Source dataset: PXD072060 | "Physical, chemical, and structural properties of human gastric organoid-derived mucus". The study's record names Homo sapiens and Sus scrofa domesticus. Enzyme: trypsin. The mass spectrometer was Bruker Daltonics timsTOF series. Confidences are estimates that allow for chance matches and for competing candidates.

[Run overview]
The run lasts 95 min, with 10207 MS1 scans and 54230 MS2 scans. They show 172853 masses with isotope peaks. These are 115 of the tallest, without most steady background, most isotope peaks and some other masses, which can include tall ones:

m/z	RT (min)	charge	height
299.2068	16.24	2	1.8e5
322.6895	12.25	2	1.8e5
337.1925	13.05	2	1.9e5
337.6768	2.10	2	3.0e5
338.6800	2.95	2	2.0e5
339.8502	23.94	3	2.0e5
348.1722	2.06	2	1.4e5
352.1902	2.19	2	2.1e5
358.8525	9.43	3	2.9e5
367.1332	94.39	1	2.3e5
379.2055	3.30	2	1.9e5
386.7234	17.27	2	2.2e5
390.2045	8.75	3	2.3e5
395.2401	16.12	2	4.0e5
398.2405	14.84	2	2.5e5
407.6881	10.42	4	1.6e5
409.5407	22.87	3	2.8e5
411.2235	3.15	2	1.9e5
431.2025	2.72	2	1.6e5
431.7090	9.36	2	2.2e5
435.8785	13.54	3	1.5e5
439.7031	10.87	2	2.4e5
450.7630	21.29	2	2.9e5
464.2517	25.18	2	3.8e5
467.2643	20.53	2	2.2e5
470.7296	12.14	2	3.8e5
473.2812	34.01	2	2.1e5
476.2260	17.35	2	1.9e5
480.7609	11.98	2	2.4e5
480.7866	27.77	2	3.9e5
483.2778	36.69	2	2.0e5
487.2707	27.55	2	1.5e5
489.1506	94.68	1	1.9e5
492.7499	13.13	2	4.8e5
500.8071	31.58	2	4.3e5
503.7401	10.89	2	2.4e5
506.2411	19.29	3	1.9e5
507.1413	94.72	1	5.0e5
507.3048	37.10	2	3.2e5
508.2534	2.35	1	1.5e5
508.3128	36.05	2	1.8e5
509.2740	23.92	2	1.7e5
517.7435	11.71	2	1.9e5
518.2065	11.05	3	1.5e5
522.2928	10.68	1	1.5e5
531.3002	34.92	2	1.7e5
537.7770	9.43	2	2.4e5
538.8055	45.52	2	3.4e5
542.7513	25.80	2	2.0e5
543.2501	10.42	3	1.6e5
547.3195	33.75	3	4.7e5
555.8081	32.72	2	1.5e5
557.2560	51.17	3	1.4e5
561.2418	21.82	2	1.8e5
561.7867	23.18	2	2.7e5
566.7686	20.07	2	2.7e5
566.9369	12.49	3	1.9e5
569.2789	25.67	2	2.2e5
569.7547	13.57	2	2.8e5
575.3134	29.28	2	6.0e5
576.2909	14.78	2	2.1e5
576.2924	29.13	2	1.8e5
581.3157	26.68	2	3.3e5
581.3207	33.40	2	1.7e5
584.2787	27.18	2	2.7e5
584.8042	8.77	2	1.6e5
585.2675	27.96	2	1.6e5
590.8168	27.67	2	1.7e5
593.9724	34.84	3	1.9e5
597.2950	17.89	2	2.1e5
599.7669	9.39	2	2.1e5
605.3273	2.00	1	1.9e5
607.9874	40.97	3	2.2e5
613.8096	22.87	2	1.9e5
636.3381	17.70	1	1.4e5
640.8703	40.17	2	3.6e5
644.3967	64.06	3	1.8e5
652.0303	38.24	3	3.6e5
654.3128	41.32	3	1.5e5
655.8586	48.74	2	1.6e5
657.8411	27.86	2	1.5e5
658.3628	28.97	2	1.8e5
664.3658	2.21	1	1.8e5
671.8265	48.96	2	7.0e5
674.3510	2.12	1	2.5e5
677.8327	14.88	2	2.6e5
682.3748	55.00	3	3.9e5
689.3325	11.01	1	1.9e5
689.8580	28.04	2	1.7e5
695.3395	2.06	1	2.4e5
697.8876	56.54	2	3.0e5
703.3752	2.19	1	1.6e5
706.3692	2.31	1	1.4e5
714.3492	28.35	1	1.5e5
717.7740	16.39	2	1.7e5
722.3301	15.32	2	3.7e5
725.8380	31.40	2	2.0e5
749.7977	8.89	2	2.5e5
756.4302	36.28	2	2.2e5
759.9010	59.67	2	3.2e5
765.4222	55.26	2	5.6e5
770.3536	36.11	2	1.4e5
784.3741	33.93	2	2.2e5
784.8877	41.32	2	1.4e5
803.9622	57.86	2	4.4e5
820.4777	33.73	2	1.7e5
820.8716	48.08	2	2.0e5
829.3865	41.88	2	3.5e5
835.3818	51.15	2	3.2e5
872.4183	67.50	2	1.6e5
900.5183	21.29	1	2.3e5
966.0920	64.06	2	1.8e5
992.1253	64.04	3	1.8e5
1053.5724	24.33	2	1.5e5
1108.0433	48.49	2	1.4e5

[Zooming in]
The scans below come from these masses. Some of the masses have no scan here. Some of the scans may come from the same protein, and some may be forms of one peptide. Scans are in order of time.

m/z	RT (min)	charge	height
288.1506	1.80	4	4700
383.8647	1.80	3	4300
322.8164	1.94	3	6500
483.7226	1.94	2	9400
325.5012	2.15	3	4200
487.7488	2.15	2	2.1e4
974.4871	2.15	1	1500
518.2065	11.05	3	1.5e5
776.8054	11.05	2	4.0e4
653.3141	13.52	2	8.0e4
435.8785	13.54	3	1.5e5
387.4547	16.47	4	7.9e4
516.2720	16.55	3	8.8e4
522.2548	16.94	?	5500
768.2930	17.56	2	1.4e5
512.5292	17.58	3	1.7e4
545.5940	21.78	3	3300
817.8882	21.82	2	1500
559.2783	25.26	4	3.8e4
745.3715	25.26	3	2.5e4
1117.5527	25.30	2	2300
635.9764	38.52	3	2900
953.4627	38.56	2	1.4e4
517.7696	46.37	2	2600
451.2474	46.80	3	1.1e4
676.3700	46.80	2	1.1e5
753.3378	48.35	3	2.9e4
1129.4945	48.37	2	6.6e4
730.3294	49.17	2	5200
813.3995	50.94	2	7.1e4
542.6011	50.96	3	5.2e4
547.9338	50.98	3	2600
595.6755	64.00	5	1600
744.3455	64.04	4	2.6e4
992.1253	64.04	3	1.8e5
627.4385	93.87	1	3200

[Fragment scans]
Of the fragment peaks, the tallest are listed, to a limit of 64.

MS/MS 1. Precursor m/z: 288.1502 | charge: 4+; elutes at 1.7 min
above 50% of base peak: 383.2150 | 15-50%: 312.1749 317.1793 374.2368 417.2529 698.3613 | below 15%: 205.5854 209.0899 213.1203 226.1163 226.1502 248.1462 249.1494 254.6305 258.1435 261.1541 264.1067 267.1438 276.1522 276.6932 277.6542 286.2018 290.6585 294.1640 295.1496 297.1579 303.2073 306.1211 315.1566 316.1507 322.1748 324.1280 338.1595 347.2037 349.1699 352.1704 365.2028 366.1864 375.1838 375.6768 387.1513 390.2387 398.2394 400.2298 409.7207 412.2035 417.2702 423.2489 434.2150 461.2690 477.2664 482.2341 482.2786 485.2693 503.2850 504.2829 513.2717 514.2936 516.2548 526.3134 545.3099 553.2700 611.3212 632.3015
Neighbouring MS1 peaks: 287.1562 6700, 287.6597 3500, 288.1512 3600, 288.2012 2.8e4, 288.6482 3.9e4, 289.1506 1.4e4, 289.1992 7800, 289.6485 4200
Proposed peptide: DAHKSEVAHR
Chance of being right: 99%
Alternatives: none found
Peak labels: y2+ (312.1749), y3+ (383.2150), y4+ (482.2786), y5+ (611.3212), y6+ (698.3613), y7+++ (276.1522), b3+ (324.1280), y2-H2O+ (294.1640), y2-NH3+ (295.1496), y3-H2O+ (365.2028), y3-NH3+ (366.1864), y5-H2O++ (297.1579), b3-H2O+ (306.1211), b4-H2O+ (434.2150), b7-H2O++ (375.1838), b7-NH3++ (375.6768), internal HKSE (482.2341)

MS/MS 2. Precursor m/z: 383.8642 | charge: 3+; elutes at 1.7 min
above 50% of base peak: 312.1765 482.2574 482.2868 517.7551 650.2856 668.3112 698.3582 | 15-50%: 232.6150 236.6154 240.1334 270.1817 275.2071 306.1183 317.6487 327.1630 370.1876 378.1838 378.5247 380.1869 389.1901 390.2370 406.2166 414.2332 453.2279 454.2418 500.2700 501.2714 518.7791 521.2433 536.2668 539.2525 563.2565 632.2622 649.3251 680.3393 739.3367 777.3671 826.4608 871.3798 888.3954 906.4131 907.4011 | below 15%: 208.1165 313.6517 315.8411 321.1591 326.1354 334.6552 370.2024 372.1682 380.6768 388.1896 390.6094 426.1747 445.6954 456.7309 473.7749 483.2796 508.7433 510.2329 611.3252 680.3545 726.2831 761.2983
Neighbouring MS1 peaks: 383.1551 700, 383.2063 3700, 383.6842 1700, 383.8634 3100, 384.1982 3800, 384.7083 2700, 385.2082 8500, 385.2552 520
Same neutral mass as scan 1, at another charge and at about the same time. Shared peaks include scan 1's y2+, y4+, y5+ and y6+.
Proposed peptide: DAHKSEVAHR
Chance of being right: 99%
Alternatives: none found
Peak labels: y2+ (312.1765), y4+ (482.2868), y5+ (611.3252), y6+ (698.3582), y7+ (826.4608), y8++ (482.2574), b5+ (539.2525), b6+ (668.3112), b6++ (334.6552), y6-H2O+ (680.3545), b3-H2O+ (306.1183), b5-H2O+ (521.2433), b6-H2O+ (650.2856), b6-NH3++ (326.1354), precursor-NH3+++ (378.1838)

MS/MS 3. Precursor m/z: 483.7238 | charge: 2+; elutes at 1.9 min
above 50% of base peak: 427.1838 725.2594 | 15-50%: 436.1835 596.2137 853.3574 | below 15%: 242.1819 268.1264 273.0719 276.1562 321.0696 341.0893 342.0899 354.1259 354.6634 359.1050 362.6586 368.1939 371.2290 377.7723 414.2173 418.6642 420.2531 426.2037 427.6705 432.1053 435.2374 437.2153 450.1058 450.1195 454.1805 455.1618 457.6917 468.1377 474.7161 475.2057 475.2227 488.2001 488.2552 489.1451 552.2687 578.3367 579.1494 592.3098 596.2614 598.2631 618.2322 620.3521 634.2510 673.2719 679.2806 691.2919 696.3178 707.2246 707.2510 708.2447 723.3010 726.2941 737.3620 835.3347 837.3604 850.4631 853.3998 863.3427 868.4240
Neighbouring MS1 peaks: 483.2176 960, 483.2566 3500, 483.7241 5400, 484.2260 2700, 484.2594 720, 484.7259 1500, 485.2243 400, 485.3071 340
Proposed peptide: LKEC(cam)C(cam)EK
Chance of being right: 95%
Alternatives: none found
Peak labels: y2+ (276.1562), y3+ (436.1835), y4+ (596.2137), y5+ (725.2594), y6+ (853.3574), y6++ (427.1838), b2+ (242.1819), b3+ (371.2290), b5+ (691.2919), y5-H2O+ (707.2510), y5-NH3+ (708.2447), y5-H2O++ (354.1259), y6-H2O+ (835.3347), y6-NH3++ (418.6642), b5-H2O+ (673.2719), precursor-H2O++ (474.7161), precursor-NH3++ (475.2057), internal C(cam)C(cam) (321.0696)

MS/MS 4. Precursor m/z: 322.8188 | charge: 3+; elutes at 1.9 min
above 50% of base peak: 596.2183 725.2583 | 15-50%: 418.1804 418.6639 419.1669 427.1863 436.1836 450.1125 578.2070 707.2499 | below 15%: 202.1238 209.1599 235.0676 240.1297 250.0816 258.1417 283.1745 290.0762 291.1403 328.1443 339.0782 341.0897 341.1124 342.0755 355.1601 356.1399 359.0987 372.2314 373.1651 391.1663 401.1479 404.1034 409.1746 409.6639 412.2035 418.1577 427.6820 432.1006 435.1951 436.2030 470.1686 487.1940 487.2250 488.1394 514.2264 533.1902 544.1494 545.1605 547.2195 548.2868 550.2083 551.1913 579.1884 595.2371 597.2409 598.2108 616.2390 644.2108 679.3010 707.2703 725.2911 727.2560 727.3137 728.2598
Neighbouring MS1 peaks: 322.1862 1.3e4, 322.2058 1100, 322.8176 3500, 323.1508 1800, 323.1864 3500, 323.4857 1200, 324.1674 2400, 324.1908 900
The same neutral mass as scan 3, at another charge and at about the same time. Recurring here: that scan's y3+, y4+, y5+ and y6++.
Proposed peptide: LKEC(cam)C(cam)EK
Chance of being right: 90%
Alternatives: none found
Peak labels: y3+ (436.1836), y4+ (596.2183), y5+ (725.2583), y6++ (427.1863), y2-H2O+ (258.1417), y3-H2O+ (418.1804), y3-NH3+ (419.1669), y4-H2O+ (578.2070), y4-NH3+ (579.1884), y5-H2O+ (707.2499), y6-NH3++ (418.6639), b4-NH3+ (514.2264), internal EC(cam)C(cam)-H2O (432.1006), internal EC(cam)C(cam) (450.1125)

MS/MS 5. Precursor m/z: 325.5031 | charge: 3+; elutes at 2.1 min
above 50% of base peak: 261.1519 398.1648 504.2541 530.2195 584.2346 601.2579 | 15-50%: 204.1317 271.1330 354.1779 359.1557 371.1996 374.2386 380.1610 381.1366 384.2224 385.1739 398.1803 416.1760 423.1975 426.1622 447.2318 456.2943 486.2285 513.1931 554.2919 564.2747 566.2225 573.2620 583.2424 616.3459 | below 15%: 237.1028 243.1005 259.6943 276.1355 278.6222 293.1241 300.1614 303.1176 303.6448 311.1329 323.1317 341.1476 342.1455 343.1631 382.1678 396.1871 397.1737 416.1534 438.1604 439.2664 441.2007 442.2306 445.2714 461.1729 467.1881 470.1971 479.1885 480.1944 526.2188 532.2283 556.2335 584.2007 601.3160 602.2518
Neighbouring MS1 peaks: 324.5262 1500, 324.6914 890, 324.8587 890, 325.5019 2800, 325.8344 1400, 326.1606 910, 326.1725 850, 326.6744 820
Proposed peptide: DDKGNAIGGK
Chance of being right: 99%
Alternatives: none found
Peak labels: y2+ (204.1317), y3+ (261.1519), y4+ (374.2386), y5+ (445.2714), y7+ (616.3459), b3+ (359.1557), b4+ (416.1760), b5+ (530.2195), b6+ (601.2579), y7-NH3++ (300.1614), b3-H2O+ (341.1476), b4-H2O+ (398.1648), b5-NH3+ (513.1931), b6-H2O+ (583.2424), b6-NH3+ (584.2346), a6+ (573.2620), internal KGNA (371.1996)

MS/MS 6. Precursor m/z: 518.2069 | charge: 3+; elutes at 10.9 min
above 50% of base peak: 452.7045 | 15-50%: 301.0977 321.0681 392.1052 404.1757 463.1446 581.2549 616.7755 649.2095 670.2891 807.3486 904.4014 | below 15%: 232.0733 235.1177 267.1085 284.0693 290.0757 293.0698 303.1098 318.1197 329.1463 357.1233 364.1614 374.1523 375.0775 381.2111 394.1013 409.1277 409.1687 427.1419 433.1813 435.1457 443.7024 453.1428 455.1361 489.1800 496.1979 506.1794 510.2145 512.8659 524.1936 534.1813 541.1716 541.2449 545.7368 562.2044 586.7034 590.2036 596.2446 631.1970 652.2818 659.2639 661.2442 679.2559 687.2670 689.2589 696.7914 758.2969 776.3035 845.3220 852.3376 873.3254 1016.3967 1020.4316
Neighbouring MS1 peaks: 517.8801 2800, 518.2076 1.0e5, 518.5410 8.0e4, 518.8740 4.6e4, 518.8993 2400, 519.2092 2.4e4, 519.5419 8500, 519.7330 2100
Proposed peptide: C(cam)C(cam)AAADPHEC(cam)YAK
Chance of being right: 99%
Alternatives: none found
Peak labels: y3+ (381.2111), y4+ (541.2449), y5+ (670.2891), y6+ (807.3486), y6++ (404.1757), y7+ (904.4014), y7++ (452.7045), y8++ (510.2145), y9++ (545.7368), y10++ (581.2549), y11++ (616.7755), y12++ (696.7914), b2+ (321.0681), b3+ (392.1052), b4+ (463.1446), b5+ (534.1813), b6+ (649.2095), b10++ (586.7034), y5-H2O+ (652.2818), y7-H2O++ (443.7024), b6-H2O+ (631.1970), internal PH (235.1177), internal HE (267.1085), internal AAAD (329.1463), internal PHE (364.1614), internal C(cam)AAA (374.1523), internal HEC(cam)-H2O (409.1277), internal HEC(cam) (427.1419), internal EC(cam)Y (453.1428), internal PHEC(cam) (524.1936), internal HEC(cam)Y (590.2036), internal PHEC(cam)YA (758.2969)

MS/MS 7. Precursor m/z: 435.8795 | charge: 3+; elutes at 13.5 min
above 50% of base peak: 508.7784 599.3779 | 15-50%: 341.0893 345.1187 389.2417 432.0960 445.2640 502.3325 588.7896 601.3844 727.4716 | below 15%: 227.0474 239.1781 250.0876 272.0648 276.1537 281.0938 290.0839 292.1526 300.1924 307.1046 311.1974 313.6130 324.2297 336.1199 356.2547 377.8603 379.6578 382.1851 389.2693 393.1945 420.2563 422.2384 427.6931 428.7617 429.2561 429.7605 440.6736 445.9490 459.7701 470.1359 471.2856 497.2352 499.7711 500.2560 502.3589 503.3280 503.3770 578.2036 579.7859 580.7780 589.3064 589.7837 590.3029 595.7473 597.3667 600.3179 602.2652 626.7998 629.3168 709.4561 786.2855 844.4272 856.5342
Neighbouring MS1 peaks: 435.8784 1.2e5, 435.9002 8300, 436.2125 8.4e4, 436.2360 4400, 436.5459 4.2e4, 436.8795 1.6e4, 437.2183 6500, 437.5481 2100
Proposed peptide: EC(cam)C(cam)EKPLLEK
Chance of being right: 99%
Alternatives: none found
Peak labels: y2+ (276.1537), y3+ (389.2417), y4+ (502.3325), y5+ (599.3779), y5++ (300.1924), y6+ (727.4716), y7++ (428.7617), y8++ (508.7784), y9++ (588.7896), b2+ (290.0839), y6-H2O+ (709.4561), y8-H2O++ (499.7711), y8-NH3++ (500.2560), y9-H2O++ (579.7859), b3-H2O+ (432.0960), b5-H2O++ (345.1187), b6-H2O+ (786.2855), internal PLL (324.2297), internal C(cam)C(cam)EK (578.2036)

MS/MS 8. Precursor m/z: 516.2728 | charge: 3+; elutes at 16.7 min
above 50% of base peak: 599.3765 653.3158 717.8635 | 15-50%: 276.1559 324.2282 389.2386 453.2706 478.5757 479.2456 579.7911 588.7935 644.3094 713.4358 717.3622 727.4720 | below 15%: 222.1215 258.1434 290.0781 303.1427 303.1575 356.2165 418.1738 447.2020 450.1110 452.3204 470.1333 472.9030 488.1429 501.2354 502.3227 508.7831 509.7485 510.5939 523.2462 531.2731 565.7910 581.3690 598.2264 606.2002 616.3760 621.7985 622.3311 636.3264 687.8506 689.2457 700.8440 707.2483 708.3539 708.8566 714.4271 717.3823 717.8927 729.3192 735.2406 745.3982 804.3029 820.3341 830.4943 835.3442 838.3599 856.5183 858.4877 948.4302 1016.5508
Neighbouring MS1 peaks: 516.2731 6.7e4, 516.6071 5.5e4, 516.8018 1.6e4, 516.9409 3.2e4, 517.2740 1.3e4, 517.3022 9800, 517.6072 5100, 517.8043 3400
Against scan 7, the neutral mass is about 241.18 Da heavier. Recurring here: scan 7's y2+, y3+, y4+, y5+, y6+, y8++ and y9++.
Proposed peptide: LKEC(cam)C(cam)EKPLLEK
Chance of being right: 99%
Alternatives: none found
Peak labels: y2+ (276.1559), y3+ (389.2386), y4+ (502.3227), y5+ (599.3765), y6+ (727.4720), y7+ (856.5183), y8+ (1016.5508), y8++ (508.7831), y9++ (588.7935), y10++ (653.3158), y11++ (717.3622), y11+++ (478.5757), b6+ (820.3341), b7+ (948.4302), b8++ (523.2462), b9++ (579.7911), b10++ (636.3264), b11++ (700.8440), y2-H2O+ (258.1434), y5-H2O+ (581.3690), y10-H2O++ (644.3094), y11-H2O++ (708.3539), y11-NH3++ (708.8566), precursor-NH3+++ (510.5939), internal PLL (324.2282), internal LLE (356.2165), internal KEC(cam) (418.1738), internal EC(cam)C(cam) (450.1110), internal PLLE (453.2706), y11++ 13C (717.8635)

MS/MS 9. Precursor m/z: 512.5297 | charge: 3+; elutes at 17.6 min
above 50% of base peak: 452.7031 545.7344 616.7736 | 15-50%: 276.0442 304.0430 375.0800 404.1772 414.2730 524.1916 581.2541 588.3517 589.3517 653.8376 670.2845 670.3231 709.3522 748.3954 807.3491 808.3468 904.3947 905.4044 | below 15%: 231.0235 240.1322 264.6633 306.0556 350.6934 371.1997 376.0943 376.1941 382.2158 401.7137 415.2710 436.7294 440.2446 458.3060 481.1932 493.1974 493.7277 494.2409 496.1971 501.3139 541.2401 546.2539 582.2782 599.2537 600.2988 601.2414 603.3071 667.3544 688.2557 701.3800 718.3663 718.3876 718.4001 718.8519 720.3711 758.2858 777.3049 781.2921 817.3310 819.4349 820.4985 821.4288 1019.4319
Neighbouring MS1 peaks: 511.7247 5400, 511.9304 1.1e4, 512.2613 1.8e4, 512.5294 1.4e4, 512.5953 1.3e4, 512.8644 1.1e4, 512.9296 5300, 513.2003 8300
Against scan 6, this peptide measures about 17.03 Da lighter. Recurring here: scan 6's y5+, y6+, y6++, y7+, y7++, y9++, y10++ and y11++. Shifted by that mass: scan 6's b2+ to 304.0430, b3+ to 375.0800.
Proposed peptide: C(pyrocam)C(cam)AAADPHEC(cam)YAK
Chance of being right: 90%
Alternatives: none found
Peak labels: y4+ (541.2401), y5+ (670.2845), y6+ (807.3491), y6++ (404.1772), y7+ (904.3947), y7++ (452.7031), y8+ (1019.4319), y9++ (545.7344), y10++ (581.2541), y11++ (616.7736), b2+ (304.0430), b3+ (375.0800), a2+ (276.0442), internal PHEC(cam) (524.1916), y7+ 13C (905.4044)

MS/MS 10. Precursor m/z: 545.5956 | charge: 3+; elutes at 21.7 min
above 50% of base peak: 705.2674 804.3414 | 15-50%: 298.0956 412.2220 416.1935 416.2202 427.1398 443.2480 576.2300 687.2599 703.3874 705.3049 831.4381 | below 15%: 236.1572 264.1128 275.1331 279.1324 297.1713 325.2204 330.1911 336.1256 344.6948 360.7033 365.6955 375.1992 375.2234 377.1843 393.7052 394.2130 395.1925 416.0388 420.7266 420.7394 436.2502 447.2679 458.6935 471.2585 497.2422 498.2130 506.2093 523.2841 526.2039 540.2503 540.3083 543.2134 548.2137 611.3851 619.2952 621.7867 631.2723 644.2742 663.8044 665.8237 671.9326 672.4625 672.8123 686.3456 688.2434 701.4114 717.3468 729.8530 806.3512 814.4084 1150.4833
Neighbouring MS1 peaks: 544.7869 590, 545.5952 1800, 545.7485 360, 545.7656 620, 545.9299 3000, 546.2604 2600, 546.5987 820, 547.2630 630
Proposed peptide: YKPVTNQVEC(cam)HPY
Chance of being right: 99%
Alternatives: none found
Peak labels: y2+ (279.1324), y3+ (416.1935), y4+ (576.2300), y5+ (705.2674), y6+ (804.3414), b6+ (703.3874), b7+ (831.4381), b7++ (416.2202), y5-H2O+ (687.2599), y11-NH3++ (663.8044), b4-NH3+ (471.2585), b6-NH3+ (686.3456), b7-NH3+ (814.4084), internal C(cam)H (298.0956), internal PVTN (412.2220), internal EC(cam)H (427.1398)

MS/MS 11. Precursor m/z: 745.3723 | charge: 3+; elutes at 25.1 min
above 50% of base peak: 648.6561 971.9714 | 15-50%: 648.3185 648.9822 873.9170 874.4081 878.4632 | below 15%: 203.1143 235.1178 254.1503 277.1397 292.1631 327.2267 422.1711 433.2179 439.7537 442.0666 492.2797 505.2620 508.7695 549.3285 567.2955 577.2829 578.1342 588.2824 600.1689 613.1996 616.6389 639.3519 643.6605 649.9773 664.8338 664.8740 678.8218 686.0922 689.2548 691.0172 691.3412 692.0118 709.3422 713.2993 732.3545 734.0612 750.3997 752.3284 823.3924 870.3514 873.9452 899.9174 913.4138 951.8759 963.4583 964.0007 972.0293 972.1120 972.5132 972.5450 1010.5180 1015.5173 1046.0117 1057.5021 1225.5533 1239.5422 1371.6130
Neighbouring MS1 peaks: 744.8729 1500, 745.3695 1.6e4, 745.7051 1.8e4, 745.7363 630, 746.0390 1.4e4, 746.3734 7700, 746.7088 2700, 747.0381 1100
Proposed peptide: YKPVTNQVEC(cam)HPYLTQEK
Chance of being right: 90%
Alternatives: none found
Peak labels: y4+ (505.2620), y7+ (878.4632), y8+ (1015.5173), y9++ (588.2824), y13++ (823.3924), y14++ (873.9170), y16++ (971.9714), y16+++ (648.3185), y17+++ (691.0172), b2+ (292.1631), b11++ (678.8218), y16-NH3++ (963.4583), internal PYLTQE (732.3545), y16+++ 13C (648.6561)

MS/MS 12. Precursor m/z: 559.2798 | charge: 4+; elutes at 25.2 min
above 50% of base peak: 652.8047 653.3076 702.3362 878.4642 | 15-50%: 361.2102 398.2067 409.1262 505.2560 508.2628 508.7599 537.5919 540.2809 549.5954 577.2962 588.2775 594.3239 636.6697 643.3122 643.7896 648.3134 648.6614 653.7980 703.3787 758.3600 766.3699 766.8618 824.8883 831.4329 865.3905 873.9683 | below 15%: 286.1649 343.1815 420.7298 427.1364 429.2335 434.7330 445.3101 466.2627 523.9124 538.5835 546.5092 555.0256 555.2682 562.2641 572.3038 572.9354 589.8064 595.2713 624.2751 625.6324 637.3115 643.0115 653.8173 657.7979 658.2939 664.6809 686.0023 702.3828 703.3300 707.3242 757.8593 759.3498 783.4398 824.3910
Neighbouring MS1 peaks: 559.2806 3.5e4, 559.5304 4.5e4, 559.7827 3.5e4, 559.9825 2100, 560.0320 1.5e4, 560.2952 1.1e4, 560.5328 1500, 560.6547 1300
Same neutral mass as scan 11, in a different charge state and at about the same time. The peaks in common include that scan's y4+, y7+, y9++ and y16+++.
Proposed peptide: YKPVTNQVEC(cam)HPYLTQEK
Chance of being right: 90%
Alternatives: none found
Peak labels: y4+ (505.2560), y7+ (878.4642), y8++ (508.2628), y9++ (588.2775), y10++ (652.8047), y11++ (702.3362), y12++ (766.3699), y16+++ (648.3134), b6+ (703.3787), b7+ (831.4329), y10-H2O++ (643.7896), y12-NH3++ (757.8593), y14-NH3++ (865.3905), b5-NH3+ (572.3038), b5-H2O++ (286.1649), b6-H2O++ (343.1815), precursor-NH3++++ (555.0256), internal EC(cam)H-H2O (409.1262), internal EC(cam)H (427.1364), internal PVTNQ (540.2809), y8++ 13C (508.7599), y10++ 13C (653.3076)

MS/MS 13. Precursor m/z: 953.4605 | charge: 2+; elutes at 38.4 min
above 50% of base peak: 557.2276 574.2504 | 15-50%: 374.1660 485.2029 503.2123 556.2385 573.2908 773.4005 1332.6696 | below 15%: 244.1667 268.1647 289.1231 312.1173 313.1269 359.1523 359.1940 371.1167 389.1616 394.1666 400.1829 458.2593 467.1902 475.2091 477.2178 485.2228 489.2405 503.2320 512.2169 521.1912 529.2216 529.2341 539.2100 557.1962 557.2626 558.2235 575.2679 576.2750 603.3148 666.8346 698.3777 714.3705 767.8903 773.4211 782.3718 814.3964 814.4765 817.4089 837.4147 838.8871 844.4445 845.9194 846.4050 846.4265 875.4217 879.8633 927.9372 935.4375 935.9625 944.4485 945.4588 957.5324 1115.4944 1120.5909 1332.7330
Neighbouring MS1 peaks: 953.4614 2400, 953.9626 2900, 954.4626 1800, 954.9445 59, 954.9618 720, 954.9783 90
Proposed peptide: NTGTEAPDYLATVDVDPK
Chance of being right: 99%
Alternatives: none found
Peak labels: y2+ (244.1667), y3+ (359.1940), y4+ (458.2593), y5+ (573.2908), y7+ (773.4005), y8+ (844.4445), y9+ (957.5324), y10+ (1120.5909), y12+ (1332.6696), y12++ (666.8346), y15++ (817.4089), y16++ (845.9194), b4+ (374.1660), b5+ (503.2123), b6+ (574.2504), y16-NH3++ (837.4147), b5-H2O+ (485.2029), b6-H2O+ (556.2385), b6-NH3+ (557.2276), b11-H2O+ (1115.4944), precursor-H2O++ (944.4485), y16++ 13C (846.4265)

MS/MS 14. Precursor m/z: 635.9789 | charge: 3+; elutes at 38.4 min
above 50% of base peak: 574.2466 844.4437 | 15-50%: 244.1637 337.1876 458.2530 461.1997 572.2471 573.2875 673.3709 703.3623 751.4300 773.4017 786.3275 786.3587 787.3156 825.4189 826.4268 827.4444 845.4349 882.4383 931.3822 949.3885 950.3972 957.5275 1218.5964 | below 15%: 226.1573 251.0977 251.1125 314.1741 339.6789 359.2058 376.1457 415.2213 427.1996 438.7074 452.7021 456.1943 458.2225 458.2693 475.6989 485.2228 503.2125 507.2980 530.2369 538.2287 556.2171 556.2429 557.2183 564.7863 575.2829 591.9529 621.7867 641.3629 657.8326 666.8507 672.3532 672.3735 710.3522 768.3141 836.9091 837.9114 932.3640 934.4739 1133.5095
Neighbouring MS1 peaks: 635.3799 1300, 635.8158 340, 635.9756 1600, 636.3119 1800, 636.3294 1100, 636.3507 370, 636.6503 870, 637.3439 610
The same neutral mass as scan 13, in a different charge state and at about the same time. Recurring here: that scan's b6+, y2+, y4+, y5+, y7+, y8+, y9+ and y12++.
Proposed peptide: NTGTEAPDYLATVDVDPK
Chance of being right: 99%
Alternatives: none found
Peak labels: y2+ (244.1637), y4+ (458.2530), y5+ (573.2875), y6+ (672.3532), y7+ (773.4017), y8+ (844.4437), y9+ (957.5275), y12++ (666.8507), b5+ (503.2125), b6+ (574.2466), b8+ (786.3275), b9+ (949.3885), b11+ (1133.5095), y8-H2O+ (826.4268), y11-NH3+ (1218.5964), y12-H2O++ (657.8326), y16-H2O++ (836.9091), b6-H2O+ (556.2429), b6-NH3+ (557.2183), b8-H2O+ (768.3141), b9-H2O+ (931.3822), b9-NH3+ (932.3640), internal TVDV (415.2213)

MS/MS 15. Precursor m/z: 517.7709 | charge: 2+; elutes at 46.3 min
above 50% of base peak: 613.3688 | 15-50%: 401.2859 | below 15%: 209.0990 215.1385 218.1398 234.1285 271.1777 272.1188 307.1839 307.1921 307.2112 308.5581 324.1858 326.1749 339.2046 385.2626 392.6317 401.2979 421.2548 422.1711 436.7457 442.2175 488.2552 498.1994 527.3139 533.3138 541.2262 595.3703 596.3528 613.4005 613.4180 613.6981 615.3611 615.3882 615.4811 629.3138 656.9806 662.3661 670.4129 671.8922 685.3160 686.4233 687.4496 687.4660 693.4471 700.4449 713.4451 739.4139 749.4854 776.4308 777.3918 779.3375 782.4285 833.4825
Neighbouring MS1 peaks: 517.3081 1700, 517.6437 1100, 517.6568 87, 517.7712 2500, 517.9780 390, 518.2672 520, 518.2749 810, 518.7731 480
Proposed peptide: (pyro)-QFYPDLIR
Chance of being right: 90%
Alternatives: none found
Peak labels: y3+ (401.2859), y5+ (613.3688), y5++ (307.1839), y6+ (776.4308), b3+ (422.1711), y2-NH3+ (271.1777)

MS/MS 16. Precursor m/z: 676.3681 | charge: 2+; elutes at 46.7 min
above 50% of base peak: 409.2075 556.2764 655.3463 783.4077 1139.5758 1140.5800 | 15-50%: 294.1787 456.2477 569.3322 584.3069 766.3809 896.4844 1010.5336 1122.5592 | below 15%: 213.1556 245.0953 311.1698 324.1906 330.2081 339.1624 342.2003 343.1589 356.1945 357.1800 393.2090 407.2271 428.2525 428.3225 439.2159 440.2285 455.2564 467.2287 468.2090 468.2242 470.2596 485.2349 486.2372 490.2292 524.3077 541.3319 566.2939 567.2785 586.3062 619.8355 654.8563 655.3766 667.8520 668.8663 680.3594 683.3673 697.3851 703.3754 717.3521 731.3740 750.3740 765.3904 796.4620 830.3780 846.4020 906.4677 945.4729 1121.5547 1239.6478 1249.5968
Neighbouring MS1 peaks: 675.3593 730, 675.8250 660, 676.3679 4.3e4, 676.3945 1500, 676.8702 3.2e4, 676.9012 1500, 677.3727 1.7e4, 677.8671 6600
Proposed peptide: IVENIQVFDFK
Chance of being right: 99%
Alternatives: none found
Peak labels: y2+ (294.1787), y3+ (409.2075), y4+ (556.2764), y5+ (655.3463), y6+ (783.4077), y7+ (896.4844), y8+ (1010.5336), y9+ (1139.5758), y10++ (619.8355), b2+ (213.1556), b3+ (342.2003), b4+ (456.2477), b5+ (569.3322), b6+ (697.3851), b7+ (796.4620), y6-H2O+ (765.3904), y6-NH3+ (766.3809), y7-NH3++ (440.2285), y9-H2O+ (1121.5547), y9-NH3+ (1122.5592), b3-H2O+ (324.1906), b4-NH3+ (439.2159), b6-NH3+ (680.3594), a4+ (428.2525), a5+ (541.3319), precursor-NH3++ (667.8520), internal VEN (343.1589), internal NIQ (356.1945), internal ENI (357.1800), internal ENIQ (485.2349), internal QVFD (490.2292), y9+ 13C (1140.5800)

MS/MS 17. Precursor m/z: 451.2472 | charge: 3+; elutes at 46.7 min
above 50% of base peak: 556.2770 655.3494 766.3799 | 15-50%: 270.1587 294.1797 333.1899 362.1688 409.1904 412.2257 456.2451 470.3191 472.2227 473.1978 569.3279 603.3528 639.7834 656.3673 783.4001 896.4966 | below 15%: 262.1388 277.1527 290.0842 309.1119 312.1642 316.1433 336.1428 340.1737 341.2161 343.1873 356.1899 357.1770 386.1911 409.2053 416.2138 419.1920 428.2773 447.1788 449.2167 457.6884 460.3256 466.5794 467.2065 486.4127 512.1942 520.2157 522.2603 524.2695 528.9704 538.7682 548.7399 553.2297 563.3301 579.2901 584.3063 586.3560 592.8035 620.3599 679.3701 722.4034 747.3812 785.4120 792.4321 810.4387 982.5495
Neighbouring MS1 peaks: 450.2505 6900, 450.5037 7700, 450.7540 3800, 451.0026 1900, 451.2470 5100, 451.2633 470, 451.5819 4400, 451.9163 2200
The same neutral mass as scan 16, in a different charge state and at about the same time. The peaks in common include that scan's b4+, b5+, y2+, y3+, y4+, y5+, y6+ and y7+.
Proposed peptide: IVENIQVFDFK
Chance of being right: 99%
Alternatives: none found
Peak labels: y2+ (294.1797), y3+ (409.2053), y4+ (556.2770), y5+ (655.3494), y6+ (783.4001), y7+ (896.4966), b4+ (456.2451), b5+ (569.3279), y2-NH3+ (277.1527), y6-NH3+ (766.3799), b6-H2O+ (679.3701), internal IQV (341.2161), internal NIQ (356.1899), internal ENI (357.1770), internal VFD (362.1688)

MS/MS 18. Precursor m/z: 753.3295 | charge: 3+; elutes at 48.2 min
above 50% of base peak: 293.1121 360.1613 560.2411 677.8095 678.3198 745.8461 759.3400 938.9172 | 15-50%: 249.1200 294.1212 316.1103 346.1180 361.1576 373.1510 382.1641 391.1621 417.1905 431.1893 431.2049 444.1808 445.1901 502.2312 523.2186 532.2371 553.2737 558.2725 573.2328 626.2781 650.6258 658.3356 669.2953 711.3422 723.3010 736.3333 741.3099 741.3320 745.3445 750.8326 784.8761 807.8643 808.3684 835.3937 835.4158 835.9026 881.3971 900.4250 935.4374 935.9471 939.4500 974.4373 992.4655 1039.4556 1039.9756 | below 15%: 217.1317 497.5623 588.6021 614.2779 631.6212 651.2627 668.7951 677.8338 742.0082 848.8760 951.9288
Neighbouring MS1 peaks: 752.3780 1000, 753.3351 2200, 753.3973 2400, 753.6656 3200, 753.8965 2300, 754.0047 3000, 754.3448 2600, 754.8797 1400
Proposed peptide: AC(cam)NVLQSSHLEDYPFN(deam)AEY
Chance of being right: 90%
Alternatives: none found
Peak labels: y3+ (382.1641), y6+ (741.3099), b3+ (346.1180), b4+ (445.1901), b5+ (558.2725), b12++ (677.8095), b13++ (759.3400), b14++ (807.8643), b15++ (881.3971), b16++ (938.9172), b17++ (974.4373), y2-H2O+ (293.1121), y6-H2O+ (723.3010), b6-NH3+ (669.2953), b12-H2O++ (668.7951), b13-NH3++ (750.8326), a4+ (417.1905), internal DYPF (523.2186), internal PFN(deam)AE (560.2411), b14++ 13C (808.3684)

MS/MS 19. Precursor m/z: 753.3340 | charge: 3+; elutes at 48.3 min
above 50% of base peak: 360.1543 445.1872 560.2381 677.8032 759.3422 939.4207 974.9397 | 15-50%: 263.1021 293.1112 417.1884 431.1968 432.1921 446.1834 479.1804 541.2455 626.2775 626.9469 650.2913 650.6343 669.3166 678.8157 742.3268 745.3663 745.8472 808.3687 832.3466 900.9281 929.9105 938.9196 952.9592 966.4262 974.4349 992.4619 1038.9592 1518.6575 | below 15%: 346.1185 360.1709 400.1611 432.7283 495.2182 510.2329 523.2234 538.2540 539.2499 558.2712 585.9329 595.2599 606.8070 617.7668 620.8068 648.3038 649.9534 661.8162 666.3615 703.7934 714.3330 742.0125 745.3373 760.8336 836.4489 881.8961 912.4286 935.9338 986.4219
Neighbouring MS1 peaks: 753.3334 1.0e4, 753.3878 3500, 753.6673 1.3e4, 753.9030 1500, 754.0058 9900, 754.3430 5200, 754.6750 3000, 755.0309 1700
Proposed peptide: AC(cam)NVLQ(deam)SSHLEDYPFNAEY
Chance of being right: 45%
Alternatives: AC(cam)NVLQSSHLEDYPFN(deam)AEY, 40%; other, 15%
Peak labels (first sequence): b3+ (346.1185), b4+ (445.1872), b5+ (558.2712), b13+ (1518.6575), b14++ (808.3687), b15++ (881.8961), b16++ (938.9196), b17++ (974.4349), b18++ (1038.9592), y2-H2O+ (293.1112), y4-NH3+ (479.1804), b5-NH3+ (541.2455), b16-H2O++ (929.9105), internal HLED (495.2182), internal DYPF (523.2234), b16++ 13C (939.4207), b17++ 13C (974.9397)

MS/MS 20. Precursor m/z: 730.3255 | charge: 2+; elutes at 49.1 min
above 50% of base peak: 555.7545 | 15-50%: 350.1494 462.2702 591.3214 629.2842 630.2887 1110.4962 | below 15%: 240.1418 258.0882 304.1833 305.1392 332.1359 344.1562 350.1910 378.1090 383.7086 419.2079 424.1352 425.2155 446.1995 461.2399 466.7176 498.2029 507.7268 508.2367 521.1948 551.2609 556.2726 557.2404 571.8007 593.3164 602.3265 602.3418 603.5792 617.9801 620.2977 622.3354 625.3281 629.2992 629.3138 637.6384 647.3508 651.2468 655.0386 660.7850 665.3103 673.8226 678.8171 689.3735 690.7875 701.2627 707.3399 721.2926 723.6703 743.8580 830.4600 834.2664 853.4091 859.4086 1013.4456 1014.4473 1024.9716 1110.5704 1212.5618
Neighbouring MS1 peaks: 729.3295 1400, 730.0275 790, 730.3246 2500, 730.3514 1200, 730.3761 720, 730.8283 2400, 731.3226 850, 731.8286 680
Proposed peptide: MAFPC(cam)FDEPAFK
Chance of being right: 99%
Alternatives: none found
Peak labels: y4+ (462.2702), y5+ (591.3214), y7+ (853.4091), y8+ (1013.4456), y9+ (1110.4962), y9++ (555.7545), y10++ (629.2842), b3+ (350.1494), y8+ 13C (1014.4473)

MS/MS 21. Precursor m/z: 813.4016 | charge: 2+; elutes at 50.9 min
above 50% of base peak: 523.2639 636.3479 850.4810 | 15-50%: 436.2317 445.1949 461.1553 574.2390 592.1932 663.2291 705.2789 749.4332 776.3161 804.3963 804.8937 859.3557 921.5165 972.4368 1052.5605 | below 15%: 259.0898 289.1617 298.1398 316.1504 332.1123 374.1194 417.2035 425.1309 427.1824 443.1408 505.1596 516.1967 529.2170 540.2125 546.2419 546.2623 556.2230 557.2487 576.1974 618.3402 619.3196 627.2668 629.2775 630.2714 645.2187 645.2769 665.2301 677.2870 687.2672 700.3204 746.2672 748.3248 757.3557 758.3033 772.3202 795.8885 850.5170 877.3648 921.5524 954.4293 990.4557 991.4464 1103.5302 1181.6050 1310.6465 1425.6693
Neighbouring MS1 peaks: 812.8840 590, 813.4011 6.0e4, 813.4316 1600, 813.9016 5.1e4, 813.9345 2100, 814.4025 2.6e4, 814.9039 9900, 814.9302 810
Proposed peptide: LSDEEMATILSFNR
Chance of being right: 99%
Alternatives: none found
Peak labels: y2+ (289.1617), y3+ (436.2317), y4+ (523.2639), y5+ (636.3479), y6+ (749.4332), y7+ (850.4810), y8+ (921.5165), y9+ (1052.5605), y10+ (1181.6050), y11+ (1310.6465), y12+ (1425.6693), b3+ (316.1504), b4+ (445.1949), b5+ (574.2390), b6+ (705.2789), b7+ (776.3161), b8+ (877.3648), b9+ (990.4557), b10+ (1103.5302), y5-H2O+ (618.3402), y5-NH3+ (619.3196), b3-H2O+ (298.1398), b4-H2O+ (427.1824), b5-H2O+ (556.2230), b6-H2O+ (687.2672), b7-H2O+ (758.3033), b8-H2O+ (859.3557), b9-H2O+ (972.4368), a5+ (546.2419), a6+ (677.2870), a7+ (748.3248), precursor-H2O++ (804.3963), internal SDE (332.1123), internal DEE (374.1194), internal SDEE (461.1553), internal DEEM (505.1596), precursor-H2O++ 13C (804.8937)

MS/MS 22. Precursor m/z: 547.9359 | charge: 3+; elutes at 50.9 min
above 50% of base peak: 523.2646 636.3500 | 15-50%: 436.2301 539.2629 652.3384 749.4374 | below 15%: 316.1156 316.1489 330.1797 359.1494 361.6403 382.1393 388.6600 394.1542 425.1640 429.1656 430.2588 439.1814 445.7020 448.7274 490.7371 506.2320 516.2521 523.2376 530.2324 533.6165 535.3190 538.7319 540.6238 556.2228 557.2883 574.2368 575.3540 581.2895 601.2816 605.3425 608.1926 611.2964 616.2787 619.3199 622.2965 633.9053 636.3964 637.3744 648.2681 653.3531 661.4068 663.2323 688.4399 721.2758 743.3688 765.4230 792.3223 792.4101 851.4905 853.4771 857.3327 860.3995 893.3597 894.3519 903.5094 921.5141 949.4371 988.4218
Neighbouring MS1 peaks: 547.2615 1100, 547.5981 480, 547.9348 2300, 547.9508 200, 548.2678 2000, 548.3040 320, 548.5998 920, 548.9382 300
Compared with scan 21, this peptide measures about 16.00 Da heavier. Recurring here: that scan's b3+, b5+, y3+, y4+, y5+, y6+ and y8+. Shifted by that mass: scan 21's b6+ to 721.2758, b7+ to 792.3223, b8+ to 893.3597.
Proposed peptide: LSDEEM(ox)ATILSFNR
Chance of being right: 99%
Alternatives: none found
Peak labels: y3+ (436.2301), y4+ (523.2646), y5+ (636.3500), y6+ (749.4374), y8+ (921.5141), b3+ (316.1489), b5+ (574.2368), b6+ (721.2758), b7+ (792.3223), b8+ (893.3597), y4-NH3+ (506.2320), y5-NH3+ (619.3199), y8-H2O+ (903.5094), b5-H2O+ (556.2228), b9-H2O+ (988.4218)

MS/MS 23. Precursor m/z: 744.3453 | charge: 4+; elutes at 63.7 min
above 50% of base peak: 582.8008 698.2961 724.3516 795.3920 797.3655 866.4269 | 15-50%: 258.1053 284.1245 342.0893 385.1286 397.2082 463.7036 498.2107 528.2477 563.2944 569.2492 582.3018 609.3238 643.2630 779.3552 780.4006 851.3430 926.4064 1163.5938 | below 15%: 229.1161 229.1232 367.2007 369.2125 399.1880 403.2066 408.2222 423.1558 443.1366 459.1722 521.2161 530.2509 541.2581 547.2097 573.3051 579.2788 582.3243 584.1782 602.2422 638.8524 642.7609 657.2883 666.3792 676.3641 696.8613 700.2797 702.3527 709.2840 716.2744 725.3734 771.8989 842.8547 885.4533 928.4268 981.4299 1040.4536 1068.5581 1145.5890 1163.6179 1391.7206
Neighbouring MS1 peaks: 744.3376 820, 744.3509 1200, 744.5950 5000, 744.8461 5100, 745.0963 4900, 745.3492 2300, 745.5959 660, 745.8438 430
Proposed peptide: SHC(cam)IAEVENDEMPADLPSLAADFVESK
Chance of being right: 99%
Alternatives: none found
Peak labels: y5+ (609.3238), y6+ (724.3516), y7+ (795.3920), y8+ (866.4269), y11+ (1163.5938), y11++ (582.3018), y12++ (638.8524), y13+ (1391.7206), y15++ (780.4006), b3+ (385.1286), b4+ (498.2107), b5+ (569.2492), b6+ (698.2961), b7+ (797.3655), b7++ (399.1880), b8+ (926.4064), b8++ (463.7036), b9+ (1040.4536), b11++ (642.7609), y11-H2O+ (1145.5890), y11-H2O++ (573.3051), y15-NH3++ (771.8989), b7-H2O+ (779.3552), a5+ (541.2581), internal PAD (284.1245), internal PSLA (369.2125), internal PADL (397.2082), y11++ 13C (582.8008), b11++ 13C (643.2630)

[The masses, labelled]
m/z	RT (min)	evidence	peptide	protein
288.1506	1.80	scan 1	DAHKSEVAHR	ALB
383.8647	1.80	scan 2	DAHKSEVAHR	ALB
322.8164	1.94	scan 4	LKEC(cam)C(cam)EK	ALB (or a close relative)
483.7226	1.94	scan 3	LKEC(cam)C(cam)EK	ALB (or a close relative)
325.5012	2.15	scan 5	DDKGNAIGGK	AKR1B10
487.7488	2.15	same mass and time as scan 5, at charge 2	DDKGNAIGGK	AKR1B10
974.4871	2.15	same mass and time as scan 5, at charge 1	DDKGNAIGGK	AKR1B10
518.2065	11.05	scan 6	C(cam)C(cam)AAADPHEC(cam)YAK	ALB
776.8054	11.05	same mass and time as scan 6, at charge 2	C(cam)C(cam)AAADPHEC(cam)YAK	ALB
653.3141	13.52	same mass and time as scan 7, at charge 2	EC(cam)C(cam)EKPLLEK	ALB
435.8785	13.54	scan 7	EC(cam)C(cam)EKPLLEK	ALB
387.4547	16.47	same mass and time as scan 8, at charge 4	LKEC(cam)C(cam)EKPLLEK	ALB
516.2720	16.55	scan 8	LKEC(cam)C(cam)EKPLLEK	ALB
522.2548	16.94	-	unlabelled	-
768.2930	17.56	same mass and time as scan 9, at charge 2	C(pyrocam)C(cam)AAADPHEC(cam)YAK	ALB
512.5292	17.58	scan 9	C(pyrocam)C(cam)AAADPHEC(cam)YAK	ALB
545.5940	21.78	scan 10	YKPVTNQVEC(cam)HPY	AKR1B10 (or a close relative)
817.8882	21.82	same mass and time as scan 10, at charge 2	YKPVTNQVEC(cam)HPY	AKR1B10 (or a close relative)
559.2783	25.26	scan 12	YKPVTNQVEC(cam)HPYLTQEK	AKR1B10 (or a close relative)
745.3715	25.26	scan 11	YKPVTNQVEC(cam)HPYLTQEK	AKR1B10 (or a close relative)
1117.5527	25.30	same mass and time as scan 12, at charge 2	YKPVTNQVEC(cam)HPYLTQEK	AKR1B10 (or a close relative)
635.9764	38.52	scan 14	NTGTEAPDYLATVDVDPK	SELENBP1
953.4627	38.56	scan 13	NTGTEAPDYLATVDVDPK	SELENBP1
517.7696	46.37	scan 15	(pyro)-QFYPDLIR	SELENBP1
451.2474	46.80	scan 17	IVENIQVFDFK	AKR1B10 (or a close relative)
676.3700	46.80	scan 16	IVENIQVFDFK	AKR1B10 (or a close relative)
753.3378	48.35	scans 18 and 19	AC(cam)NVLQSSHLEDYPFN(deam)AEY	AKR1B10
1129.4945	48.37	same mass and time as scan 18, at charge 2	AC(cam)NVLQSSHLEDYPFN(deam)AEY	AKR1B10
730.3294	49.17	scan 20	MAFPC(cam)FDEPAFK	ERAP1
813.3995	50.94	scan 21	LSDEEMATILSFNR	AKR1B10 (or a close relative)
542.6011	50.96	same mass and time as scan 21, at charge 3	LSDEEMATILSFNR	AKR1B10 (or a close relative)
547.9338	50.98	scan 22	LSDEEM(ox)ATILSFNR	AKR1B10 (or a close relative)
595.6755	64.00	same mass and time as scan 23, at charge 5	SHC(cam)IAEVENDEMPADLPSLAADFVESK	ALB
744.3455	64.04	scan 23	SHC(cam)IAEVENDEMPADLPSLAADFVESK	ALB
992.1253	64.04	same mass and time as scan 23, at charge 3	SHC(cam)IAEVENDEMPADLPSLAADFVESK	ALB
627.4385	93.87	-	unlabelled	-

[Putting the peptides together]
- Scans 1, 2, 3, 4, 6, 7, 8, 9 and 23: 6 peptides of Albumin (ALB, P02768). These scans cover residues 25-34, 299-337 and 384-396 of its 609 residues. 1 of the peptides could also come from a close relative.
- Scans 5, 10, 11, 12, 16, 17, 18, 19, 21 and 22: 6 peptides of Aldo-keto reductase family 1 member B10 (AKR1B10, O60218). These scans cover residues 126-135, 178-195, 270-294 and 298-316 of its 316 residues. 4 of the peptides could also come from a close relative.
- Scans 13, 14 and 15: 2 peptides of Methanethiol oxidase (SELENBP1, Q13228). These scans cover residues 35-52 and 412-419 of its 472 residues.